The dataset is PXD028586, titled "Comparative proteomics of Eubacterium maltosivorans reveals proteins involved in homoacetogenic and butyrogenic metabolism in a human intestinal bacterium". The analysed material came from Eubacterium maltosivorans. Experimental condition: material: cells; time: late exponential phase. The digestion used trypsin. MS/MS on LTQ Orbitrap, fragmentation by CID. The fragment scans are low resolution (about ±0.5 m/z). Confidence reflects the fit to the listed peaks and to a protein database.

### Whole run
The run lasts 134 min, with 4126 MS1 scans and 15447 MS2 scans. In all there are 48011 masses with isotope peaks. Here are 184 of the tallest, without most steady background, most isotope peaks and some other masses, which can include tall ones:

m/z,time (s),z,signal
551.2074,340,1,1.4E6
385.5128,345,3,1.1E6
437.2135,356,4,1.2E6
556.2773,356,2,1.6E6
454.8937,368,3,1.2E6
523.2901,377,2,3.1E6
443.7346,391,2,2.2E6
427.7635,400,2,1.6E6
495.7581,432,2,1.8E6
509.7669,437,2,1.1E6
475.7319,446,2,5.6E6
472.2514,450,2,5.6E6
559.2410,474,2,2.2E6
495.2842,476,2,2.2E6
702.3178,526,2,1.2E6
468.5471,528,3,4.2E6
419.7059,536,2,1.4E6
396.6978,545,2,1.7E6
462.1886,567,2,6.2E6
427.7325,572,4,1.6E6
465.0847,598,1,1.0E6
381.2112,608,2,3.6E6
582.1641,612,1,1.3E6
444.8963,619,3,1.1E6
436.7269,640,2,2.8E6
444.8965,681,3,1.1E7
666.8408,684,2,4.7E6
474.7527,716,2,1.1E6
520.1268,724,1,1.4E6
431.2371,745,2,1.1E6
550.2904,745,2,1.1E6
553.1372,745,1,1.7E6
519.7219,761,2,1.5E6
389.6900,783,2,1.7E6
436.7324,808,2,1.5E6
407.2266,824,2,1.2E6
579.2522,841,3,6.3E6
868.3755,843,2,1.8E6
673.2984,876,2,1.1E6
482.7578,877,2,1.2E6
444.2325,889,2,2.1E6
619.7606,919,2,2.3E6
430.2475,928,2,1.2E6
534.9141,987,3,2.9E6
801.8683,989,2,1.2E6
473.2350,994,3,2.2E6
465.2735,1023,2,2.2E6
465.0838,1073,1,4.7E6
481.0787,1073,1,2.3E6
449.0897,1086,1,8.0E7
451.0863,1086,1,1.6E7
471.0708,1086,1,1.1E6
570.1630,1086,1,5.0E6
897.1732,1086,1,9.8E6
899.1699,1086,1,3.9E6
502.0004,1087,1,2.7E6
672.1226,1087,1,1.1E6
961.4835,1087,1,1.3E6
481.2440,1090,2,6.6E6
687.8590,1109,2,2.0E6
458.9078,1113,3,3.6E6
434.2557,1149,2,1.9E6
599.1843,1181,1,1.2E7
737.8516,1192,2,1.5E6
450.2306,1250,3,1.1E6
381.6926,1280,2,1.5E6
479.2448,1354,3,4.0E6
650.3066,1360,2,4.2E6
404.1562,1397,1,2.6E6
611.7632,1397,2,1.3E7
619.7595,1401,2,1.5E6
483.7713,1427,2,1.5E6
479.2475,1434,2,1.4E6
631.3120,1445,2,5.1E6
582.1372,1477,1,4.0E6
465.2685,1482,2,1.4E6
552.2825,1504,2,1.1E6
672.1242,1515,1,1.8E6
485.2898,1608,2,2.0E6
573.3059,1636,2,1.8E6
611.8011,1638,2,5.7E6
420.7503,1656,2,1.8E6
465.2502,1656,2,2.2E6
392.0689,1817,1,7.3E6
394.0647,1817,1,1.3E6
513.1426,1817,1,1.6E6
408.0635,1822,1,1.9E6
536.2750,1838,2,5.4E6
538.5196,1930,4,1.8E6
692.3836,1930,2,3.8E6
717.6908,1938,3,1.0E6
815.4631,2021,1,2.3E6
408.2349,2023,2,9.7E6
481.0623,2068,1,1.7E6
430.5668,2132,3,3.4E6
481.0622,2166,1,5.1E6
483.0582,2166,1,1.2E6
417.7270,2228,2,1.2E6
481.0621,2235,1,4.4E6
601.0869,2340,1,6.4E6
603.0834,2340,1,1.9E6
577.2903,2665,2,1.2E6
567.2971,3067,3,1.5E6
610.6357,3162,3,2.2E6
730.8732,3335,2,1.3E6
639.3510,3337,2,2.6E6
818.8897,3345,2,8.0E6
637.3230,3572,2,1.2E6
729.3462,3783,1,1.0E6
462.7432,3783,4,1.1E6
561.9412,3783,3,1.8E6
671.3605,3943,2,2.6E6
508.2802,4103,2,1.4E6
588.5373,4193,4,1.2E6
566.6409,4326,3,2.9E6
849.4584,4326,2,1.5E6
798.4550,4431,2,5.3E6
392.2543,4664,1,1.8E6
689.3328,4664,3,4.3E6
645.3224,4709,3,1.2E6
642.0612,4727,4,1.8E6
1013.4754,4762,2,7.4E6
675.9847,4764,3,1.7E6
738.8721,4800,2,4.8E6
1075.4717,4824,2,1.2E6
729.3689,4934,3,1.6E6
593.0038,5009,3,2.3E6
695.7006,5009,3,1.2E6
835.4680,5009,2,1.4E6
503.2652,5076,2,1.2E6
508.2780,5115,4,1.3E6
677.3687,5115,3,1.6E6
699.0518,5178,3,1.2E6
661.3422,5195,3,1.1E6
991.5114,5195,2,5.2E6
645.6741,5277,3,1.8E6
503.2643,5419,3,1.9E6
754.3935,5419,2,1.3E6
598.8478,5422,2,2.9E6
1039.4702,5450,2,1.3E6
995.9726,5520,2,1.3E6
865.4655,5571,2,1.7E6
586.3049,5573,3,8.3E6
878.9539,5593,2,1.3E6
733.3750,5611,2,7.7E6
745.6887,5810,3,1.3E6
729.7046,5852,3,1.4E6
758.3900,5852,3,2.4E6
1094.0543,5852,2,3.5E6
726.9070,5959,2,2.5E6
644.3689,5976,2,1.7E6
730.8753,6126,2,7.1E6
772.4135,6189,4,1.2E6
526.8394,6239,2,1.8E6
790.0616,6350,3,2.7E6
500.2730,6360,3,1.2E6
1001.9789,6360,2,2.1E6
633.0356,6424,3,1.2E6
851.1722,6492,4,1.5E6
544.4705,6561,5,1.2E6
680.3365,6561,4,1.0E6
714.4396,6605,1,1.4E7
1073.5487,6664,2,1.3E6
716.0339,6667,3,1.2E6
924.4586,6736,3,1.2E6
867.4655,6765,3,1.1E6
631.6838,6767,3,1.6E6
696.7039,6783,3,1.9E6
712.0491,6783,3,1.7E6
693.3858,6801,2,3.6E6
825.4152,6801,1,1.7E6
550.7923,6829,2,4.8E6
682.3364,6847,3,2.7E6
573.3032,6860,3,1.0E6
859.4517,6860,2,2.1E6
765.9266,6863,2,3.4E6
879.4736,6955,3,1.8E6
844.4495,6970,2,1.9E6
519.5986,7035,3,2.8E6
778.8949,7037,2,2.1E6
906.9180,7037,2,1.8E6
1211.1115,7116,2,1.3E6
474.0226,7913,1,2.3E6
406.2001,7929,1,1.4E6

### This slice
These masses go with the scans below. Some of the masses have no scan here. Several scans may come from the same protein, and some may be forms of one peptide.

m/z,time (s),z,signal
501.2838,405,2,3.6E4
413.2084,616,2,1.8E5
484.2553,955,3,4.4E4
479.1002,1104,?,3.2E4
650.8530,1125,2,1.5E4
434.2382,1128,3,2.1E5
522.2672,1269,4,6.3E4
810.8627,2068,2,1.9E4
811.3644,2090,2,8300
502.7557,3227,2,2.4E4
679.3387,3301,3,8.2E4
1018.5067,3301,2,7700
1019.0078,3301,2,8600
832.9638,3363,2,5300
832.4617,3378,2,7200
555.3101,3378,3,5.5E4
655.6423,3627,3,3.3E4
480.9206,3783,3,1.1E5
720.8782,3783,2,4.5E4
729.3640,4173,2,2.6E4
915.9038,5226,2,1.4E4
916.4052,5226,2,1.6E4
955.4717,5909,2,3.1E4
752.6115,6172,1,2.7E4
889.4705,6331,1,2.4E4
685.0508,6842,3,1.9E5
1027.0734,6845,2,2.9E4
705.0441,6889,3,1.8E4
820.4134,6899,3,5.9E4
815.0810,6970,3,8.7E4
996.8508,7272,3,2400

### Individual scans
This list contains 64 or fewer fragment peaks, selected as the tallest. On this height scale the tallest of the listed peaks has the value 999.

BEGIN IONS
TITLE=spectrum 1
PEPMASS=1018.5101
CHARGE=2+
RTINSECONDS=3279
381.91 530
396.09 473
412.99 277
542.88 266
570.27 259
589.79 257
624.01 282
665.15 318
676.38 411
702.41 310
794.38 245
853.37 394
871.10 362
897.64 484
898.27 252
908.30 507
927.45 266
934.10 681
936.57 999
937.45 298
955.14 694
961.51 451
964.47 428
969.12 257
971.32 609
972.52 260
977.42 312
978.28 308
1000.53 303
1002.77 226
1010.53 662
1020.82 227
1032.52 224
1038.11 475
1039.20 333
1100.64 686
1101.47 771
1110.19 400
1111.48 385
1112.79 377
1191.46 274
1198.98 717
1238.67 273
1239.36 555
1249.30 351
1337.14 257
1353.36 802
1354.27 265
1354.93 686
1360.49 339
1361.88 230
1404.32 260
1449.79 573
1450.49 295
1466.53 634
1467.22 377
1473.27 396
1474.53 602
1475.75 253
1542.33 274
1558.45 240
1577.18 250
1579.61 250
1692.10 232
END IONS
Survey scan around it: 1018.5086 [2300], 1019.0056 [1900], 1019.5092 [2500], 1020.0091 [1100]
Peptide candidates:
1. VAAGAAEIDKC[Propionamide]PYITDEAK: confident, 99%
Source protein: Acetyl-CoA synthase subunit gamma (CPZ25_018695, A0A4V1GMH0)
Explained peaks:
y11: 1353.36
y12: 1466.53
b10-H2O: 908.30
y16++: 897.64
y6: 676.38
y9: 1110.19
b13: 1360.49
b8-H2O: 665.15
a6: 412.99
y10: 1238.67
y11 isotope: 1354.27
b7: 570.27
y18++: 969.12

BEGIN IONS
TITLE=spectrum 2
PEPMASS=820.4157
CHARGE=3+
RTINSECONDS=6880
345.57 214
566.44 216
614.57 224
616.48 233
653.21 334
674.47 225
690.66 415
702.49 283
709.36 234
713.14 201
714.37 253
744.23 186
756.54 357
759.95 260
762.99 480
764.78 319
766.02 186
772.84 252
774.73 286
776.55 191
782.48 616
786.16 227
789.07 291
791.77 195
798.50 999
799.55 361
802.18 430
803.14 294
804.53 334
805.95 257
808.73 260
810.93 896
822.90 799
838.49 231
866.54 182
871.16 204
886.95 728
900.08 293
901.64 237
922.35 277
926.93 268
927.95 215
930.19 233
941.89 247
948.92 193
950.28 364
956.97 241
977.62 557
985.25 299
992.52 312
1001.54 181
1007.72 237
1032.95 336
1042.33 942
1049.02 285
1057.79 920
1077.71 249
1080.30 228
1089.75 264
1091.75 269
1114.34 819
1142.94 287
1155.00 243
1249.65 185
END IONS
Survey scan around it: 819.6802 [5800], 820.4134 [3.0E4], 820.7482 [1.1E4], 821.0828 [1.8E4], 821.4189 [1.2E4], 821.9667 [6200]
Peptide candidates:
1. M[Oxidation]GHVDSEVYLASPEVAAASAILGR: probable, 90%
Source protein: 3-isopropylmalate dehydratase large subunit (leuC, A0A4P9C8D6)
Explained peaks:
y11: 1057.79
b22++: 1114.34
b17++: 886.95
b12++: 653.21
b20-H2O++: 992.52
b23++: 1142.94
b21-H2O++: 1049.02
b18++: 922.35
b19-H2O++: 956.97
y6: 616.48

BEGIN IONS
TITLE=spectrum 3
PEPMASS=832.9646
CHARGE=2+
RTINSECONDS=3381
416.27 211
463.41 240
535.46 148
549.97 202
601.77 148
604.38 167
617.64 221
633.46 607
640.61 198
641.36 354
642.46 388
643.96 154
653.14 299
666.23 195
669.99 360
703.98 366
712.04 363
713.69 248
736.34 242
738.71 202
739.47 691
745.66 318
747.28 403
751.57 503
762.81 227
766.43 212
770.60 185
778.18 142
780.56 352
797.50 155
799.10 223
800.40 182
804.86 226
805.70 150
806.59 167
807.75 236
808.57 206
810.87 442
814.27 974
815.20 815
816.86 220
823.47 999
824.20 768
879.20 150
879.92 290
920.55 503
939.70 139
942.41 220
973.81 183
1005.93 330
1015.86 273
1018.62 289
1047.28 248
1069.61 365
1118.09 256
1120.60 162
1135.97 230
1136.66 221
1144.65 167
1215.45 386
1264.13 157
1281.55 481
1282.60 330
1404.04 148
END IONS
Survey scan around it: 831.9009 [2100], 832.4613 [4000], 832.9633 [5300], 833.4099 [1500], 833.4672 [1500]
Peptide candidates: unknown

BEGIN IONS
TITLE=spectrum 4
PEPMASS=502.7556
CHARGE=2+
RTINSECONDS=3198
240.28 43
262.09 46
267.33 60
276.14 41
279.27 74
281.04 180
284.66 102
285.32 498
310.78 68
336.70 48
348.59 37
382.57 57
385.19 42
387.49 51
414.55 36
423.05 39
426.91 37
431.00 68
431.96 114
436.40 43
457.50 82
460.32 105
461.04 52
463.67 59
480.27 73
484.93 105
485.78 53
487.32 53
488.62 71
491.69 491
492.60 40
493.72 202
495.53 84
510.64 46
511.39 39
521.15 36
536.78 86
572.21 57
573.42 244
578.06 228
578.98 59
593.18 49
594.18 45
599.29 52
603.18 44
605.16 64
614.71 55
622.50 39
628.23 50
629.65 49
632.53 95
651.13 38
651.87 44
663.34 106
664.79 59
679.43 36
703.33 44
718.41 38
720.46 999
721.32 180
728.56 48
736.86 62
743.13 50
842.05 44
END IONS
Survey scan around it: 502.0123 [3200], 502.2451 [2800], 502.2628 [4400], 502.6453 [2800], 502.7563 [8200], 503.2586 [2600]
Peptide candidates:
1. NGIFPVDDK: probable, 90%
Source protein: 3-isopropylmalate dehydratase large subunit (leuC, A0A4P9C8D6)
Explained peaks:
y6: 720.46
b3: 285.32
y5: 573.42
prec-H2O++: 493.72
y6 isotope: 721.32
b3-H2O: 267.33
y2: 262.09
b5-H2O: 511.39

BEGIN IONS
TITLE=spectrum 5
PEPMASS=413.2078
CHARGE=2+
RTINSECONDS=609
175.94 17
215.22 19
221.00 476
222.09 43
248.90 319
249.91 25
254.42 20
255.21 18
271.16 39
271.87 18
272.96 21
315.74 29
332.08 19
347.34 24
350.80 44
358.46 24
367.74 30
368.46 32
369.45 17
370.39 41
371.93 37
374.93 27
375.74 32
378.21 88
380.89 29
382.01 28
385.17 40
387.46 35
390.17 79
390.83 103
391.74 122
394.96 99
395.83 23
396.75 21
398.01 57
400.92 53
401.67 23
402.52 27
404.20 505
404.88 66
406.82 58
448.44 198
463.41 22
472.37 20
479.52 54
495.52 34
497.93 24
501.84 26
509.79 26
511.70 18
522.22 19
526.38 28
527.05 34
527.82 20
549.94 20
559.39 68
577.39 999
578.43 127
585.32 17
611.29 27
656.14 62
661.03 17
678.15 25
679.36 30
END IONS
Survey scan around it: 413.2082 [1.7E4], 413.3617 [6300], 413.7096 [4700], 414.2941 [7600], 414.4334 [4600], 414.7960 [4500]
Peptide candidates:
1. TFETATR: likely, 80%
2. something else: unlikely, 20%
Source protein: 3-deoxy-7-phosphoheptulonate synthase (aroF, A0A4V1GMA9), if the peptide is right
Explained peaks:
y5: 577.39
prec-H2O++: 404.20
a2: 221.00
y4: 448.44
y5 isotope: 578.43
b3: 378.21
y5-H2O: 559.39
y3: 347.34

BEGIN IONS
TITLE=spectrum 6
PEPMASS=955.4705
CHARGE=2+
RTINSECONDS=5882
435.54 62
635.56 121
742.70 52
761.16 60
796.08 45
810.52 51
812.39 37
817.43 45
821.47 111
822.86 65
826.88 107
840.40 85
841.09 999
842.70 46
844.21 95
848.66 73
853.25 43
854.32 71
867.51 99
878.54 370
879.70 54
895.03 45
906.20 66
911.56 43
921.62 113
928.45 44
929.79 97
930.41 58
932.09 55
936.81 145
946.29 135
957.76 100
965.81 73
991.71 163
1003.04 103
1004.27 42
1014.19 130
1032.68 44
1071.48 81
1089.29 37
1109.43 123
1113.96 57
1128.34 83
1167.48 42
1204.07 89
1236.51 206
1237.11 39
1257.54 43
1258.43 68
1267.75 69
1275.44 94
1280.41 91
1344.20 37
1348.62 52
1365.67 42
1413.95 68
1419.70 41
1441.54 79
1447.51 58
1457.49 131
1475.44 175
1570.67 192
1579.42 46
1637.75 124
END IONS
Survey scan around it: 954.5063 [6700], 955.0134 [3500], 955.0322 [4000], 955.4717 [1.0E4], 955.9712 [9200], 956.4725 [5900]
Peptide candidates:
1. IGTGDTEC[Propionamide]ALGGETVLFR: probable, 90%
Source protein: Acetyl-CoA synthase subunit gamma (CPZ25_018695, A0A4V1GMH0)
Explained peaks:
y8: 878.54
y11: 1236.51
b16-H2O: 1570.67
b15: 1475.44
y9: 991.71
prec-H2O++: 946.29
b15-H2O: 1457.49
y5: 635.56
y7: 821.47
b13: 1275.44
b12-H2O: 1128.34
b11-H2O: 1071.48
y3: 435.54
y8 isotope: 879.70
b10: 1032.68
b13-H2O: 1257.54
y12: 1365.67

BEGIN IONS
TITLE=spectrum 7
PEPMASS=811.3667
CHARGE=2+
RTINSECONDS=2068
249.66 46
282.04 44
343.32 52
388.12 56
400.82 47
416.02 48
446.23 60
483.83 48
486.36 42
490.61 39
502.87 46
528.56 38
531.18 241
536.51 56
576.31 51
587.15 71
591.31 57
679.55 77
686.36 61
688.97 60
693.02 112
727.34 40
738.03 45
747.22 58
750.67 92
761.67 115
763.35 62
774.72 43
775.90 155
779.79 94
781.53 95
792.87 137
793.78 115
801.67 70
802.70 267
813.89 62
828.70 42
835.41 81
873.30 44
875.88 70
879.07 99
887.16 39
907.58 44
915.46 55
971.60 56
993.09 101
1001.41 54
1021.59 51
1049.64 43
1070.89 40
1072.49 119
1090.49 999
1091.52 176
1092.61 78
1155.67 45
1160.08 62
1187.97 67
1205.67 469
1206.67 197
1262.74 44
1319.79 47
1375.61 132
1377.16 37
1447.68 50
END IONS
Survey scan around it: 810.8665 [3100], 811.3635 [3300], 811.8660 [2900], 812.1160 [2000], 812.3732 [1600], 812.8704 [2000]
Peptide candidates:
1. AC[Propionamide]GIDPSAEDTDVTR via the M+1 peak: confident, 99%
Source protein: Class I SAM-dependent methyltransferase (CPZ25_019885, A0A4P9CFD4)
Explained peaks:
y10: 1090.49
y11: 1205.67
prec-NH3++: 802.70
b5: 531.18
y11 isotope: 1206.67
y10 isotope: 1091.52
y13: 1375.61
y10-H2O: 1072.49
y7: 835.41
y5: 591.31
a4: 388.12
b9: 915.46

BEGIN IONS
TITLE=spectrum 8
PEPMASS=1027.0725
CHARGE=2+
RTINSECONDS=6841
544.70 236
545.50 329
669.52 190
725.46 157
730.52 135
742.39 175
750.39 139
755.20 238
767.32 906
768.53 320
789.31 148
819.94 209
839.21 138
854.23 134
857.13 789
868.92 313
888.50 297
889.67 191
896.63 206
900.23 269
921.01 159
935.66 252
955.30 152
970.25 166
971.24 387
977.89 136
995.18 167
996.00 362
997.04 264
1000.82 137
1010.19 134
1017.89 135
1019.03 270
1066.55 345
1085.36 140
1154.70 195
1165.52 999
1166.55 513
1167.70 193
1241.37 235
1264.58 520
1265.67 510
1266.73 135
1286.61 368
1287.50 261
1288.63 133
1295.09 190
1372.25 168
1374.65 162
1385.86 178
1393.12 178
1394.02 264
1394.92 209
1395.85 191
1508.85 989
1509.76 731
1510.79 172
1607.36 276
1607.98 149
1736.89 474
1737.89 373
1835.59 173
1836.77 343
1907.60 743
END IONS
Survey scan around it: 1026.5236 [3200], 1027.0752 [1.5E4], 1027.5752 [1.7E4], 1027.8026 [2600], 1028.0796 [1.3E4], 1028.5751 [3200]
Peptide candidates:
1. VIELGRVPMAVVEDVEVAK: confident, 99%
Source protein: Acetyl-CoA synthase subunit gamma (CPZ25_018695, A0A4V1GMH0)
Explained peaks:
b11: 1165.52
b14: 1508.85
b7: 767.32
b14 isotope: 1509.76
b12: 1264.58
b11 isotope: 1166.55
b12 isotope: 1265.67
b16: 1736.89
b16 isotope: 1737.89
y12: 1286.61
b10: 1066.55
y5: 545.50
b16++: 868.92
y8: 888.50
y12 isotope: 1287.50
y8 isotope: 889.67
y13: 1385.86
y17++: 921.01
b15: 1607.98
y7: 789.31
b7-NH3: 750.39
prec-H2O++: 1017.89

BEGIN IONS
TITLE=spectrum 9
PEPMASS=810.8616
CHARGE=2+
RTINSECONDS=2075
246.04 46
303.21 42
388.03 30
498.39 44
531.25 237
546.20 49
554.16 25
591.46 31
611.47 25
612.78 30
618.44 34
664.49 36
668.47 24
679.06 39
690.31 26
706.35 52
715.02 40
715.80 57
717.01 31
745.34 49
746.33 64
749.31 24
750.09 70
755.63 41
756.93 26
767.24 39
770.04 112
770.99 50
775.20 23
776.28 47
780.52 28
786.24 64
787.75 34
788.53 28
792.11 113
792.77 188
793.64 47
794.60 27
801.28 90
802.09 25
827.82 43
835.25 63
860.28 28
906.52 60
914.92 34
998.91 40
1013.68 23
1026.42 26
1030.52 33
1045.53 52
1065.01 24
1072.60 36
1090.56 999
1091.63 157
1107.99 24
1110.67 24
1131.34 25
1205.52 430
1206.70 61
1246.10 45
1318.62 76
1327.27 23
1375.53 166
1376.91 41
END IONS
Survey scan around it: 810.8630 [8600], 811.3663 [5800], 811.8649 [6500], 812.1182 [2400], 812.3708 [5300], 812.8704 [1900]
Peptide candidates:
1. AC[Propionamide]GIDPSAEDTDVTR: confident, 99%
Source protein: Class I SAM-dependent methyltransferase (CPZ25_019885, A0A4P9CFD4)
Explained peaks:
y10: 1090.56
y11: 1205.52
b5: 531.25
y13: 1375.53
y10 isotope: 1091.63
y12: 1318.62
b8: 786.24
y7: 835.25
y11 isotope: 1206.70
y8: 906.52
y6: 706.35
b2: 246.04
b3: 303.21
y10-H2O: 1072.60
b10: 1030.52
y5: 591.46
b11: 1131.34

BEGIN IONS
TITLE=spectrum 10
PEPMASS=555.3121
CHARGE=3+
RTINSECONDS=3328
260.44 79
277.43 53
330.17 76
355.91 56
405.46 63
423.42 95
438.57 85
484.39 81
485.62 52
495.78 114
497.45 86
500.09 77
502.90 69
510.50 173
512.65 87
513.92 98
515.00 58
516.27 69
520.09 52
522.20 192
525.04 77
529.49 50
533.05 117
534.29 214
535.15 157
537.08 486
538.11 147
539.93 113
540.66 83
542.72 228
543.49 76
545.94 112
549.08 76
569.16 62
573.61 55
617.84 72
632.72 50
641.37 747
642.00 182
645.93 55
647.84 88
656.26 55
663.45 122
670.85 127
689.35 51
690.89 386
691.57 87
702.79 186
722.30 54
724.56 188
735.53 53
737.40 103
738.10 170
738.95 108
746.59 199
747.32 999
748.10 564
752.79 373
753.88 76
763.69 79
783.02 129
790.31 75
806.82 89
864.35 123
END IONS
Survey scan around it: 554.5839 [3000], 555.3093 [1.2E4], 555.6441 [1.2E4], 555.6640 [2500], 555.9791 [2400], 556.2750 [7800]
Peptide candidates:
1. VALVPDHFAPNKDIK: confident, 99%
Source protein: 3-isopropylmalate dehydratase large subunit (leuC, A0A4P9C8D6)
Explained peaks:
y13++: 747.32
y11++: 641.37
y12++: 690.89
b13++: 702.79
y14++: 783.02

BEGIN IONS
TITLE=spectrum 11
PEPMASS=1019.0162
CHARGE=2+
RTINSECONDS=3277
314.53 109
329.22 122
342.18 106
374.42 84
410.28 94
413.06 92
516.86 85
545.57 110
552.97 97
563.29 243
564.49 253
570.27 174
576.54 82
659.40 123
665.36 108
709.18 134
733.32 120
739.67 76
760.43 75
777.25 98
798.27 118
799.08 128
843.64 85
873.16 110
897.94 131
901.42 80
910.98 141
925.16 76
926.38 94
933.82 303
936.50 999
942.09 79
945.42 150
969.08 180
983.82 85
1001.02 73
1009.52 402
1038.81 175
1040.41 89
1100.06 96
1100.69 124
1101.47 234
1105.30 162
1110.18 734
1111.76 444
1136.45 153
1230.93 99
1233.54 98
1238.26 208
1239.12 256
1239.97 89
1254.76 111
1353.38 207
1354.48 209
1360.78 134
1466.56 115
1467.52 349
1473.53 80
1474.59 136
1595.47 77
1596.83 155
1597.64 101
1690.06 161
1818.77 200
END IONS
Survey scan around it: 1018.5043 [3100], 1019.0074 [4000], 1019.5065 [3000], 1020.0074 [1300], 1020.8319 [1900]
Peptide candidates:
1. VAAGAAEIDKC[Propionamide]PYITDEAK via the M+1 peak: confident, 99%
Source protein: Acetyl-CoA synthase subunit gamma (CPZ25_018695, A0A4V1GMH0)
Explained peaks:
y8: 936.50
y9: 1110.18
prec-H2O++: 1009.52
y17++: 933.82
y5: 563.29
y11 isotope: 1354.48
y11: 1353.38
b17: 1818.77
y18++: 969.08
b7: 570.27
b18++: 945.42
b13: 1360.78
y16++: 897.94
b11: 1100.69
y6-NH3: 659.40
y3-H2O: 329.22
b9: 798.27
y12: 1466.56
b8-H2O: 665.36
a5: 342.18
b10: 926.38
b14: 1473.53
y13: 1595.47

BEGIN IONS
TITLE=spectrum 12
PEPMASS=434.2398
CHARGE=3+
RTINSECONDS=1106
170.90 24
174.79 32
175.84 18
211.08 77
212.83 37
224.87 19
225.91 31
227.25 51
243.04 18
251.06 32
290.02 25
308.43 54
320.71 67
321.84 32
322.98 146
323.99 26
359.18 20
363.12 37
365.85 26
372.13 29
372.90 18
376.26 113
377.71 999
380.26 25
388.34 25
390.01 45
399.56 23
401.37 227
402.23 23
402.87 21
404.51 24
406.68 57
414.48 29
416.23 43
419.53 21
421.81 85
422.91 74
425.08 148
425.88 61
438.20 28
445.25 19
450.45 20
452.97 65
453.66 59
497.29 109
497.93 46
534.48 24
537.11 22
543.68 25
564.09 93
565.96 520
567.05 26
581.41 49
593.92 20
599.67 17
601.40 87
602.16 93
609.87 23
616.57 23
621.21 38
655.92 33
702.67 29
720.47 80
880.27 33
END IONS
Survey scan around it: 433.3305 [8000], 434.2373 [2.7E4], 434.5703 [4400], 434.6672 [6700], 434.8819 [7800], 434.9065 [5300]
Peptide candidates:
1. VAHLEAVKYDR: confident, 99%
Source protein: Acetyl-CoA synthase subunit gamma (CPZ25_018695, A0A4V1GMH0)
Explained peaks:
y9+++: 377.71
y9++: 565.96
y10+++: 401.37
b8++: 425.08
y6++: 376.26
y8++ or b9-H2O++: 497.29
b10++: 564.09
y10++: 601.40
b7: 720.47
y4: 581.41

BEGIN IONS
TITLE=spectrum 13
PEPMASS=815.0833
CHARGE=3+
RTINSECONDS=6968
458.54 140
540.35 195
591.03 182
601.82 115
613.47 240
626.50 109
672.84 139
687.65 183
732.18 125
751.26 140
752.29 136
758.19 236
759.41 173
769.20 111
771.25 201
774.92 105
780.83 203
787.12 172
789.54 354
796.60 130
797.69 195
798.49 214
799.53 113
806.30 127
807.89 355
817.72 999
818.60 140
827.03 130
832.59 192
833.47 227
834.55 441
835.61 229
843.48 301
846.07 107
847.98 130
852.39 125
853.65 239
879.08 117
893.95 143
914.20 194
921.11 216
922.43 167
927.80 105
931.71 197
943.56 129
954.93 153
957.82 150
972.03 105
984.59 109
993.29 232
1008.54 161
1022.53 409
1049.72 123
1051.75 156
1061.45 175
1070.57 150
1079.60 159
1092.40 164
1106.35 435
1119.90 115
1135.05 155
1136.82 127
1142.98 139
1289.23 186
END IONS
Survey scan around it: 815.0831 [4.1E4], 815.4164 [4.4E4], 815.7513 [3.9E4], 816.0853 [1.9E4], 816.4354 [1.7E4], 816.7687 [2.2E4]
Compared with scan 2, the neutral mass is about 16.00 Da lighter. Moved by the same mass, divided by the ion's charge: scan 2's b17++ to 879.08, b22++ to 1106.35, b23++ to 1135.05.
Peptide candidates:
1. MGHVDSEVYLASPEVAAASAILGR: confident, 99%
Source protein: 3-isopropylmalate dehydratase large subunit (leuC, A0A4P9C8D6)
Explained peaks:
b16-H2O++: 834.55
b22++: 1106.35
b15++: 807.89
b16++: 843.48
b14++ or y8: 758.19
b5: 540.35
b23++: 1135.05
b19++: 957.82
b17++: 879.08
b11++: 601.82
b20-H2O++: 984.59

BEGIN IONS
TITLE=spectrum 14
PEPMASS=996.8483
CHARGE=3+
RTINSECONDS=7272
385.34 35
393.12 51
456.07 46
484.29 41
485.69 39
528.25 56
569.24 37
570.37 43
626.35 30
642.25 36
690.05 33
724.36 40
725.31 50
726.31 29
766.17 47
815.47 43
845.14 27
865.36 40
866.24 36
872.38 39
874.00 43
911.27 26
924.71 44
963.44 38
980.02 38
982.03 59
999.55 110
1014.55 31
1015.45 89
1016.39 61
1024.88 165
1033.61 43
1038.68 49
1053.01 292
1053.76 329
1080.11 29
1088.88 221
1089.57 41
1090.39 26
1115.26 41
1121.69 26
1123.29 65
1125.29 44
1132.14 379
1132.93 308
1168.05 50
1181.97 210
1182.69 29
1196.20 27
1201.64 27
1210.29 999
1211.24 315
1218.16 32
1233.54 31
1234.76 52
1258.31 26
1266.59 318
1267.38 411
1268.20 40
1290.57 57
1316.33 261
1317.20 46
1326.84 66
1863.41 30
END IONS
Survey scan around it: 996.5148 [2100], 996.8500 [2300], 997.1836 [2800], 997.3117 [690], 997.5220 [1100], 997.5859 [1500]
Peptide candidates:
1. AADVVLGVSAGSIEELHDTVEKIEASGYK via the M+1 peak: probable, 90%
Source protein: Acetyl-CoA synthase subunit gamma (CPZ25_018695, A0A4V1GMH0)
Explained peaks:
y23++: 1210.29
b25++: 1267.38
y21++: 1132.14
y24++: 1266.59
y19++: 1053.01
y25++: 1316.33
y20++: 1088.88
y22++: 1181.97
y18++: 1024.88
a12: 999.55
y18-H2O++: 1015.45
b8: 725.31
b5: 456.07
b10-H2O: 865.36
b6: 569.24
b8 isotope: 726.31

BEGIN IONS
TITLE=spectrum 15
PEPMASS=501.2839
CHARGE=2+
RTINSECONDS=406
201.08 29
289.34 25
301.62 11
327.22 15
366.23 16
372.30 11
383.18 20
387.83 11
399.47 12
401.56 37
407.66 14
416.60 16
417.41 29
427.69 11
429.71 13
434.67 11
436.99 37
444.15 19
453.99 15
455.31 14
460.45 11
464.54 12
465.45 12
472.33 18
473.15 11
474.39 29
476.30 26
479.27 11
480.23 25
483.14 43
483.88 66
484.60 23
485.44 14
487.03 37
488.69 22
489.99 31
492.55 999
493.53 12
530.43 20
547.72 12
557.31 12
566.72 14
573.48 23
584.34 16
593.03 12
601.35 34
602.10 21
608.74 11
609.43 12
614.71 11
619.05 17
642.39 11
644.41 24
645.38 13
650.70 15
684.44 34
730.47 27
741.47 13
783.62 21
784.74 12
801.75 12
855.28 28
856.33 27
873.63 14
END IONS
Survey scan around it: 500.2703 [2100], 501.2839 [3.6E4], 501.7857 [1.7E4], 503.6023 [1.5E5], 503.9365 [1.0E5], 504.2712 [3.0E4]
Peptide candidates:
1. EAAEAIKAAK: confident, 99%
Source protein: Acetyl-CoA synthase subunit gamma (CPZ25_018695, A0A4V1GMH0)
Explained peaks:
prec-H2O++: 492.55
y9++: 436.99
y6: 601.35
y4: 417.41
y7: 730.47
y3: 289.34
y8-H2O: 783.62
b4-H2O: 383.18
y8-H2O isotope: 784.74

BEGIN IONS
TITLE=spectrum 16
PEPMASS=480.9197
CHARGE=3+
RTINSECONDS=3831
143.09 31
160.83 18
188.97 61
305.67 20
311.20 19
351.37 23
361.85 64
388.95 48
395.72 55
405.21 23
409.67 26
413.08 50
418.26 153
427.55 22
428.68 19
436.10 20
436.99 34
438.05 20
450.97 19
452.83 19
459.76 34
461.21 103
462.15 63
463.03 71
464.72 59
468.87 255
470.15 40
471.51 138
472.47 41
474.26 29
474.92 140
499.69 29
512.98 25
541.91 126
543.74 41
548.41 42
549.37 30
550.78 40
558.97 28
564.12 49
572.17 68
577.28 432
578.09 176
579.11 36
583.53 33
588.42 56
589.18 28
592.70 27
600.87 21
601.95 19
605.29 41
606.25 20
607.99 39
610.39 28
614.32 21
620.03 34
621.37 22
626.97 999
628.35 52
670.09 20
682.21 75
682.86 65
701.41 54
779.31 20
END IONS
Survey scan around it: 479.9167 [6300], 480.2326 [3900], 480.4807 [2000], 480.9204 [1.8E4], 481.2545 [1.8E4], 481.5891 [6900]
Peptide candidates:
1. STVAFPHLPENTK: probable, 90%
Source protein: 3-isopropylmalate dehydratase large subunit (leuC, A0A4P9C8D6)
Explained peaks:
y11++: 626.97
y10++: 577.28
b8-H2O++ or y11+++: 418.26
prec-H2O+++: 474.92
y9++: 541.91
b2: 188.97
y6: 701.41

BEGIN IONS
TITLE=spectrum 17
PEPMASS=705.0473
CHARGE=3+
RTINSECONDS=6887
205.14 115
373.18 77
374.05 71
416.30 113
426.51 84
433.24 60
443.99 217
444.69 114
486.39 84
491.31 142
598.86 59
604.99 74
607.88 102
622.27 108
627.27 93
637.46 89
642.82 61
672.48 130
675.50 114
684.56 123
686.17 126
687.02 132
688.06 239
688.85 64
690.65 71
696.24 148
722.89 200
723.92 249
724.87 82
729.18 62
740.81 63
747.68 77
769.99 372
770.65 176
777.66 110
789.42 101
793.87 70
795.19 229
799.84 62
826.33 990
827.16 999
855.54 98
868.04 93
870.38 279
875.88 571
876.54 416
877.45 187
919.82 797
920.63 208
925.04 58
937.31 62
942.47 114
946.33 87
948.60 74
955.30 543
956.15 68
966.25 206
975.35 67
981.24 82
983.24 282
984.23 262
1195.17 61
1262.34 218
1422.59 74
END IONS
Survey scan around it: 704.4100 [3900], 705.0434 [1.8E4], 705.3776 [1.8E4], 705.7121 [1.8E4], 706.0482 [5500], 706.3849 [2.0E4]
Peptide candidates:
1. FGASVISDFIKESGIADKTK: confident, 99%
Source protein: Acetyl-CoA synthase subunit gamma (CPZ25_018695, A0A4V1GMH0)
Explained peaks:
y15++: 826.33
y17++: 919.82
y16++: 875.88
y18++: 955.30
y14++: 769.99
y4: 491.31
b2: 205.14
y6: 675.50
y9: 948.60

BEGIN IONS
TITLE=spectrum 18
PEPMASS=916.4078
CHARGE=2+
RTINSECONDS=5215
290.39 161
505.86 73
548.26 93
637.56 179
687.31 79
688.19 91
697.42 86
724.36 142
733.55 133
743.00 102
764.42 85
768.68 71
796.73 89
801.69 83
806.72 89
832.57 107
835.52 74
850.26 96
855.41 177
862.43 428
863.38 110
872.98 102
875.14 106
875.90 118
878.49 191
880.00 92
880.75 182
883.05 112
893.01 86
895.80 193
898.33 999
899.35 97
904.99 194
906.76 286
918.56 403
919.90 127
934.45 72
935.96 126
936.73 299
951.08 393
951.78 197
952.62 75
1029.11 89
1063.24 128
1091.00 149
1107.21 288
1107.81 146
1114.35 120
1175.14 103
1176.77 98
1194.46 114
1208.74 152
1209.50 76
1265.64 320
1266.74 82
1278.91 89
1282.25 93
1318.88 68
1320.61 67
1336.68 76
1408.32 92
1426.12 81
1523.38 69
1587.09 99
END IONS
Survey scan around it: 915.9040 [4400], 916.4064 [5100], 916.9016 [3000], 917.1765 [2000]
Peptide candidates:
1. SMEFAGTGVSNLTMDDR via the M+1 peak: confident, 99%
Source protein: 3-isopropylmalate dehydratase large subunit (leuC, A0A4P9C8D6)
Explained peaks:
b9-H2O: 862.43
y12: 1265.64
y8: 951.78
b9: 880.75
y5: 637.56
y2: 290.39
y11: 1208.74
y10: 1107.81
b7: 724.36
y6-NH3 or y14-H2O++: 733.55
b9-H2O isotope: 863.38
b12-H2O: 1176.77
b5-H2O: 548.26
b13-NH3: 1278.91
y12 isotope: 1266.74
y13: 1336.68
y8 isotope: 952.62
y8-NH3: 934.45
y13-H2O: 1318.88

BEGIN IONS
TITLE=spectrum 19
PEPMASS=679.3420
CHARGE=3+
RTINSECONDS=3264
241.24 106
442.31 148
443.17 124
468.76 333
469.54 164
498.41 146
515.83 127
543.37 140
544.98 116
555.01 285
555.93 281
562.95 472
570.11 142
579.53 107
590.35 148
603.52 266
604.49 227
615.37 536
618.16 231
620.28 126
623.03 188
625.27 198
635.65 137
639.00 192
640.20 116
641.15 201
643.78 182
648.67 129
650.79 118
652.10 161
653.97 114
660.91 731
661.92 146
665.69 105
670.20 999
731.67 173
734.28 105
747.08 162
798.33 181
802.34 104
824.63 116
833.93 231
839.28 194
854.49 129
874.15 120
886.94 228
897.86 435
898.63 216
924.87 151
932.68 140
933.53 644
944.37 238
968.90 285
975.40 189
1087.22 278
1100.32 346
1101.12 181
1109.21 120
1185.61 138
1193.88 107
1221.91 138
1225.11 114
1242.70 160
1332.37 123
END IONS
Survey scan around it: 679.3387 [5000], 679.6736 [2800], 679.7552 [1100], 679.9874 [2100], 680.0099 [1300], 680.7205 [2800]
Same neutral mass as scan 1, in a different charge state and at about the same time. Shared peaks include that scan's b7, y16++ and y18++.
Peptide candidates:
1. VAAGAAEIDKC[Propionamide]PYITDEAK: confident, 99%
Source protein: Acetyl-CoA synthase subunit gamma (CPZ25_018695, A0A4V1GMH0)
Explained peaks:
y17++: 933.53
y5: 562.95
y16++: 897.86
b11: 1100.32
y8++: 468.76
y18++: 968.90
y14++: 833.93
y7: 839.28
b9 or y13++: 798.33
b11 isotope: 1101.12
b12-H2O++: 590.35
b7: 570.11

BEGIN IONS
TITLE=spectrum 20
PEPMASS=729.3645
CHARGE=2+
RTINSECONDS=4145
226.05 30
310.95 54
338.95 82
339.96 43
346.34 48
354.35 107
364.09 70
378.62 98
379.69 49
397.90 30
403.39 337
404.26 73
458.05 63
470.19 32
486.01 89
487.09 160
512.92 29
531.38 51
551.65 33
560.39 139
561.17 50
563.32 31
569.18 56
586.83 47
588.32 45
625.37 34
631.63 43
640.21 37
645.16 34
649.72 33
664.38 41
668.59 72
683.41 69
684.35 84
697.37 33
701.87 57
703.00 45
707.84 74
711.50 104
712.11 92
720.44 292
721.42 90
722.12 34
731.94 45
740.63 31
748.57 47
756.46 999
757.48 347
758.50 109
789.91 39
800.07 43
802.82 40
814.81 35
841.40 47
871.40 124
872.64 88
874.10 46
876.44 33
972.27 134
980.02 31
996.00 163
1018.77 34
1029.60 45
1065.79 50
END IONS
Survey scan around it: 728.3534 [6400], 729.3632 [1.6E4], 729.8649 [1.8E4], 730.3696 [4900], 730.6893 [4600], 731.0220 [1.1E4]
Peptide candidates:
1. [Gln->pyro-Glu]-QNIFTDPQKPMR: confident, 99%
Source protein: Acetyl-CoA synthase subunit gamma (CPZ25_018695, A0A4V1GMH0)
Explained peaks:
y6: 756.46
y6 isotope: 757.48
y3: 403.39
prec-H2O++: 720.44
y8++: 487.09
y9++: 560.39
y8: 972.27
y7: 871.40
y6++: 378.62
b4: 486.01
b6-H2O: 684.35
b3: 338.95
y3 isotope: 404.26
a4: 458.05
b5-H2O: 569.18
a3: 310.95
y4: 531.38
b2: 226.05

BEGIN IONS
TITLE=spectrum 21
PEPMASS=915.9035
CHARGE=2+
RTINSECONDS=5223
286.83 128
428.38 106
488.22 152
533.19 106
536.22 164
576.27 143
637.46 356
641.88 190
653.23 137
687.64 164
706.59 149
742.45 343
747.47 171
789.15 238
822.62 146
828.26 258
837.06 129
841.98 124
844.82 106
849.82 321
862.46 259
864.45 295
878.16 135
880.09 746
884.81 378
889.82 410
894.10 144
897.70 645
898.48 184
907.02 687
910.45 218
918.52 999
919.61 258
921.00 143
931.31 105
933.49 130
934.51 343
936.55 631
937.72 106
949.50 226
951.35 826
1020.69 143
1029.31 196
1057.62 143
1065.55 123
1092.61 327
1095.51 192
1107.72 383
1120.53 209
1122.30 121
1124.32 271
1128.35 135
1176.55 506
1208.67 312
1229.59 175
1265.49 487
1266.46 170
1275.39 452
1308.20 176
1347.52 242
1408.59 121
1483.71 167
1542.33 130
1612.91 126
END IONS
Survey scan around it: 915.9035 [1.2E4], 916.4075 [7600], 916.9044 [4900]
Peptide candidates:
1. SMEFAGTGVSNLTMDDR: confident, 99%
Source protein: 3-isopropylmalate dehydratase large subunit (leuC, A0A4P9C8D6)
Explained peaks:
y8: 951.35
prec-H2O++: 907.02
b12-H2O: 1176.55
y12: 1265.49
y10: 1107.72
y5: 637.46
y14++: 742.45
y11: 1208.67
y7: 864.45
b9-H2O: 862.46
b10-H2O: 949.50
y12 isotope: 1266.46
y14: 1483.71
y4: 536.22
y8-H2O: 933.49
y15: 1612.91
b14-H2O: 1408.59

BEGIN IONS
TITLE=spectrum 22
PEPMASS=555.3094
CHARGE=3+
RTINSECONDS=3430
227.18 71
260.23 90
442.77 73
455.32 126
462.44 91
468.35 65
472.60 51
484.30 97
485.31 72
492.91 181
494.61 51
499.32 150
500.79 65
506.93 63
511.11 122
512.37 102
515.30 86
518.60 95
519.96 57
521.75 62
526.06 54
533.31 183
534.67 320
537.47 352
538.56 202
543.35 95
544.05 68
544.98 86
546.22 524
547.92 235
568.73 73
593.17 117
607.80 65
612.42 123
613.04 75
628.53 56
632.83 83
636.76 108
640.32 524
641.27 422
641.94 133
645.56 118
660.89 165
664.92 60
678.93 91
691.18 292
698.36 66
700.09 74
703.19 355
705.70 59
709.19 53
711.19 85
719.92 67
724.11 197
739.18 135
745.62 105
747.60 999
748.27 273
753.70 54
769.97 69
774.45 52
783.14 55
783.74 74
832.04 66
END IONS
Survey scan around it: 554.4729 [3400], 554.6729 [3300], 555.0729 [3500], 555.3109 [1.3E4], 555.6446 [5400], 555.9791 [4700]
The same precursor as scan 10, but 2 min later. Shared peaks include scan 10's b13++, y12++, y13++ and y14++.
Peptide candidates:
1. VALVPDHFAPNKDIK: probable, 95%
Source protein: 3-isopropylmalate dehydratase large subunit (leuC, A0A4P9C8D6)
Explained peaks:
y13++: 747.60
b13++: 703.19
y12++: 691.18
b12++: 645.56
y10++: 593.17
y2: 260.23
b10-H2O++: 515.30
y14++: 783.14

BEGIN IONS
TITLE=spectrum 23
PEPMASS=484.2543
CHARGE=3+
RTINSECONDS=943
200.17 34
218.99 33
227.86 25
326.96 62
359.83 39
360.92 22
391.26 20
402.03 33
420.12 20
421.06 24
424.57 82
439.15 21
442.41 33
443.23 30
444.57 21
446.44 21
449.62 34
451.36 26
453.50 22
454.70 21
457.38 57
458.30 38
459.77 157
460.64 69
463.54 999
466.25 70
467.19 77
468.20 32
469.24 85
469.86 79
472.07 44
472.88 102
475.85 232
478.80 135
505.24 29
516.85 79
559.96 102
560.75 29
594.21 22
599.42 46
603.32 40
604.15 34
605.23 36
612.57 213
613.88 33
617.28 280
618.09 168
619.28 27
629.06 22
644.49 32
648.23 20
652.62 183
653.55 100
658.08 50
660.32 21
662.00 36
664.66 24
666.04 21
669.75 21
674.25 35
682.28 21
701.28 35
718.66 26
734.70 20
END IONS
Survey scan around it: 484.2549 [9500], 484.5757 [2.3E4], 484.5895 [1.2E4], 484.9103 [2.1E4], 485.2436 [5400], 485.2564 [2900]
Peptide candidates:
1. NINKETVFDKDK: probable, 90%
Source protein: 3-isopropylmalate dehydratase large subunit (leuC, A0A4P9C8D6)
Explained peaks:
y10++: 612.57
y5 or b11++: 652.62
b5: 599.42

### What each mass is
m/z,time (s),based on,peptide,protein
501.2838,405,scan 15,EAAEAIKAAK,Acetyl-CoA synthase subunit gamma (A0A4V1GMH0)
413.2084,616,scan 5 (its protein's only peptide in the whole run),TFETATR (uncertain),"aroF, if the peptide is right (rests on one peptide)"
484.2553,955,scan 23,NINKETVFDKDK,leuC
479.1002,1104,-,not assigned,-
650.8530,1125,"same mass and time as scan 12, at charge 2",VAHLEAVKYDR,Acetyl-CoA synthase subunit gamma (A0A4V1GMH0)
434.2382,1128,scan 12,VAHLEAVKYDR,Acetyl-CoA synthase subunit gamma (A0A4V1GMH0)
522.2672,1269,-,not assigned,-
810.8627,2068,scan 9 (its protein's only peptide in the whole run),AC[Propionamide]GIDPSAEDTDVTR,Class I SAM-dependent methyltransferase (A0A4P9CFD4) (rests on one peptide)
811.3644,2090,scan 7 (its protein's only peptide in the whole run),AC[Propionamide]GIDPSAEDTDVTR via the M+1 peak,Class I SAM-dependent methyltransferase (A0A4P9CFD4) (rests on one peptide)
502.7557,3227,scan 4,NGIFPVDDK,leuC
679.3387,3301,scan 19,VAAGAAEIDKC[Propionamide]PYITDEAK,Acetyl-CoA synthase subunit gamma (A0A4V1GMH0)
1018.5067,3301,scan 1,VAAGAAEIDKC[Propionamide]PYITDEAK,Acetyl-CoA synthase subunit gamma (A0A4V1GMH0)
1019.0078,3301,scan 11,VAAGAAEIDKC[Propionamide]PYITDEAK via the M+1 peak,Acetyl-CoA synthase subunit gamma (A0A4V1GMH0)
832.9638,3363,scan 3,not assigned,-
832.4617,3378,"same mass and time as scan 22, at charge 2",VALVPDHFAPNKDIK,leuC
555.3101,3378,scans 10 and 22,VALVPDHFAPNKDIK,leuC
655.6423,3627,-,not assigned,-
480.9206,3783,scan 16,STVAFPHLPENTK,leuC
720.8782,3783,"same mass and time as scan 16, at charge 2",STVAFPHLPENTK,leuC
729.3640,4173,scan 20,[Gln->pyro-Glu]-QNIFTDPQKPMR,Acetyl-CoA synthase subunit gamma (A0A4V1GMH0)
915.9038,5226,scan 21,SMEFAGTGVSNLTMDDR,leuC
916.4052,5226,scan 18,SMEFAGTGVSNLTMDDR via the M+1 peak,leuC
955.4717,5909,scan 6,IGTGDTEC[Propionamide]ALGGETVLFR,Acetyl-CoA synthase subunit gamma (A0A4V1GMH0)
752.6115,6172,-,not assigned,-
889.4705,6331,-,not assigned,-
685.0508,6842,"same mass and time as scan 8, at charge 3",VIELGRVPMAVVEDVEVAK,Acetyl-CoA synthase subunit gamma (A0A4V1GMH0)
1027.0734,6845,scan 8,VIELGRVPMAVVEDVEVAK,Acetyl-CoA synthase subunit gamma (A0A4V1GMH0)
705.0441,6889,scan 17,FGASVISDFIKESGIADKTK,Acetyl-CoA synthase subunit gamma (A0A4V1GMH0)
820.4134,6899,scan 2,M[Oxidation]GHVDSEVYLASPEVAAASAILGR,leuC
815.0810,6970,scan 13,MGHVDSEVYLASPEVAAASAILGR,leuC
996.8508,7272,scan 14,AADVVLGVSAGSIEELHDTVEKIEASGYK via the M+1 peak,Acetyl-CoA synthase subunit gamma (A0A4V1GMH0)

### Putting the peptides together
- Scans 1, 6, 8, 11, 12, 14, 15, 17, 19 and 20: 8 peptides of Acetyl-CoA synthase subunit gamma (CPZ25_018695, A0A4V1GMH0). These scans cover residues 32-50, 66-83, 111-121, 149-177, 197-225, 309-320 and 382-401 of its 448 residues.
- Scans 2, 4, 10, 13, 16, 18, 21, 22 and 23: 6 peptides of 3-isopropylmalate dehydratase large subunit (leuC, A0A4P9C8D6). These scans cover residues 48-74, 195-211, 225-233, 270-282 and 390-413 of its 420 residues.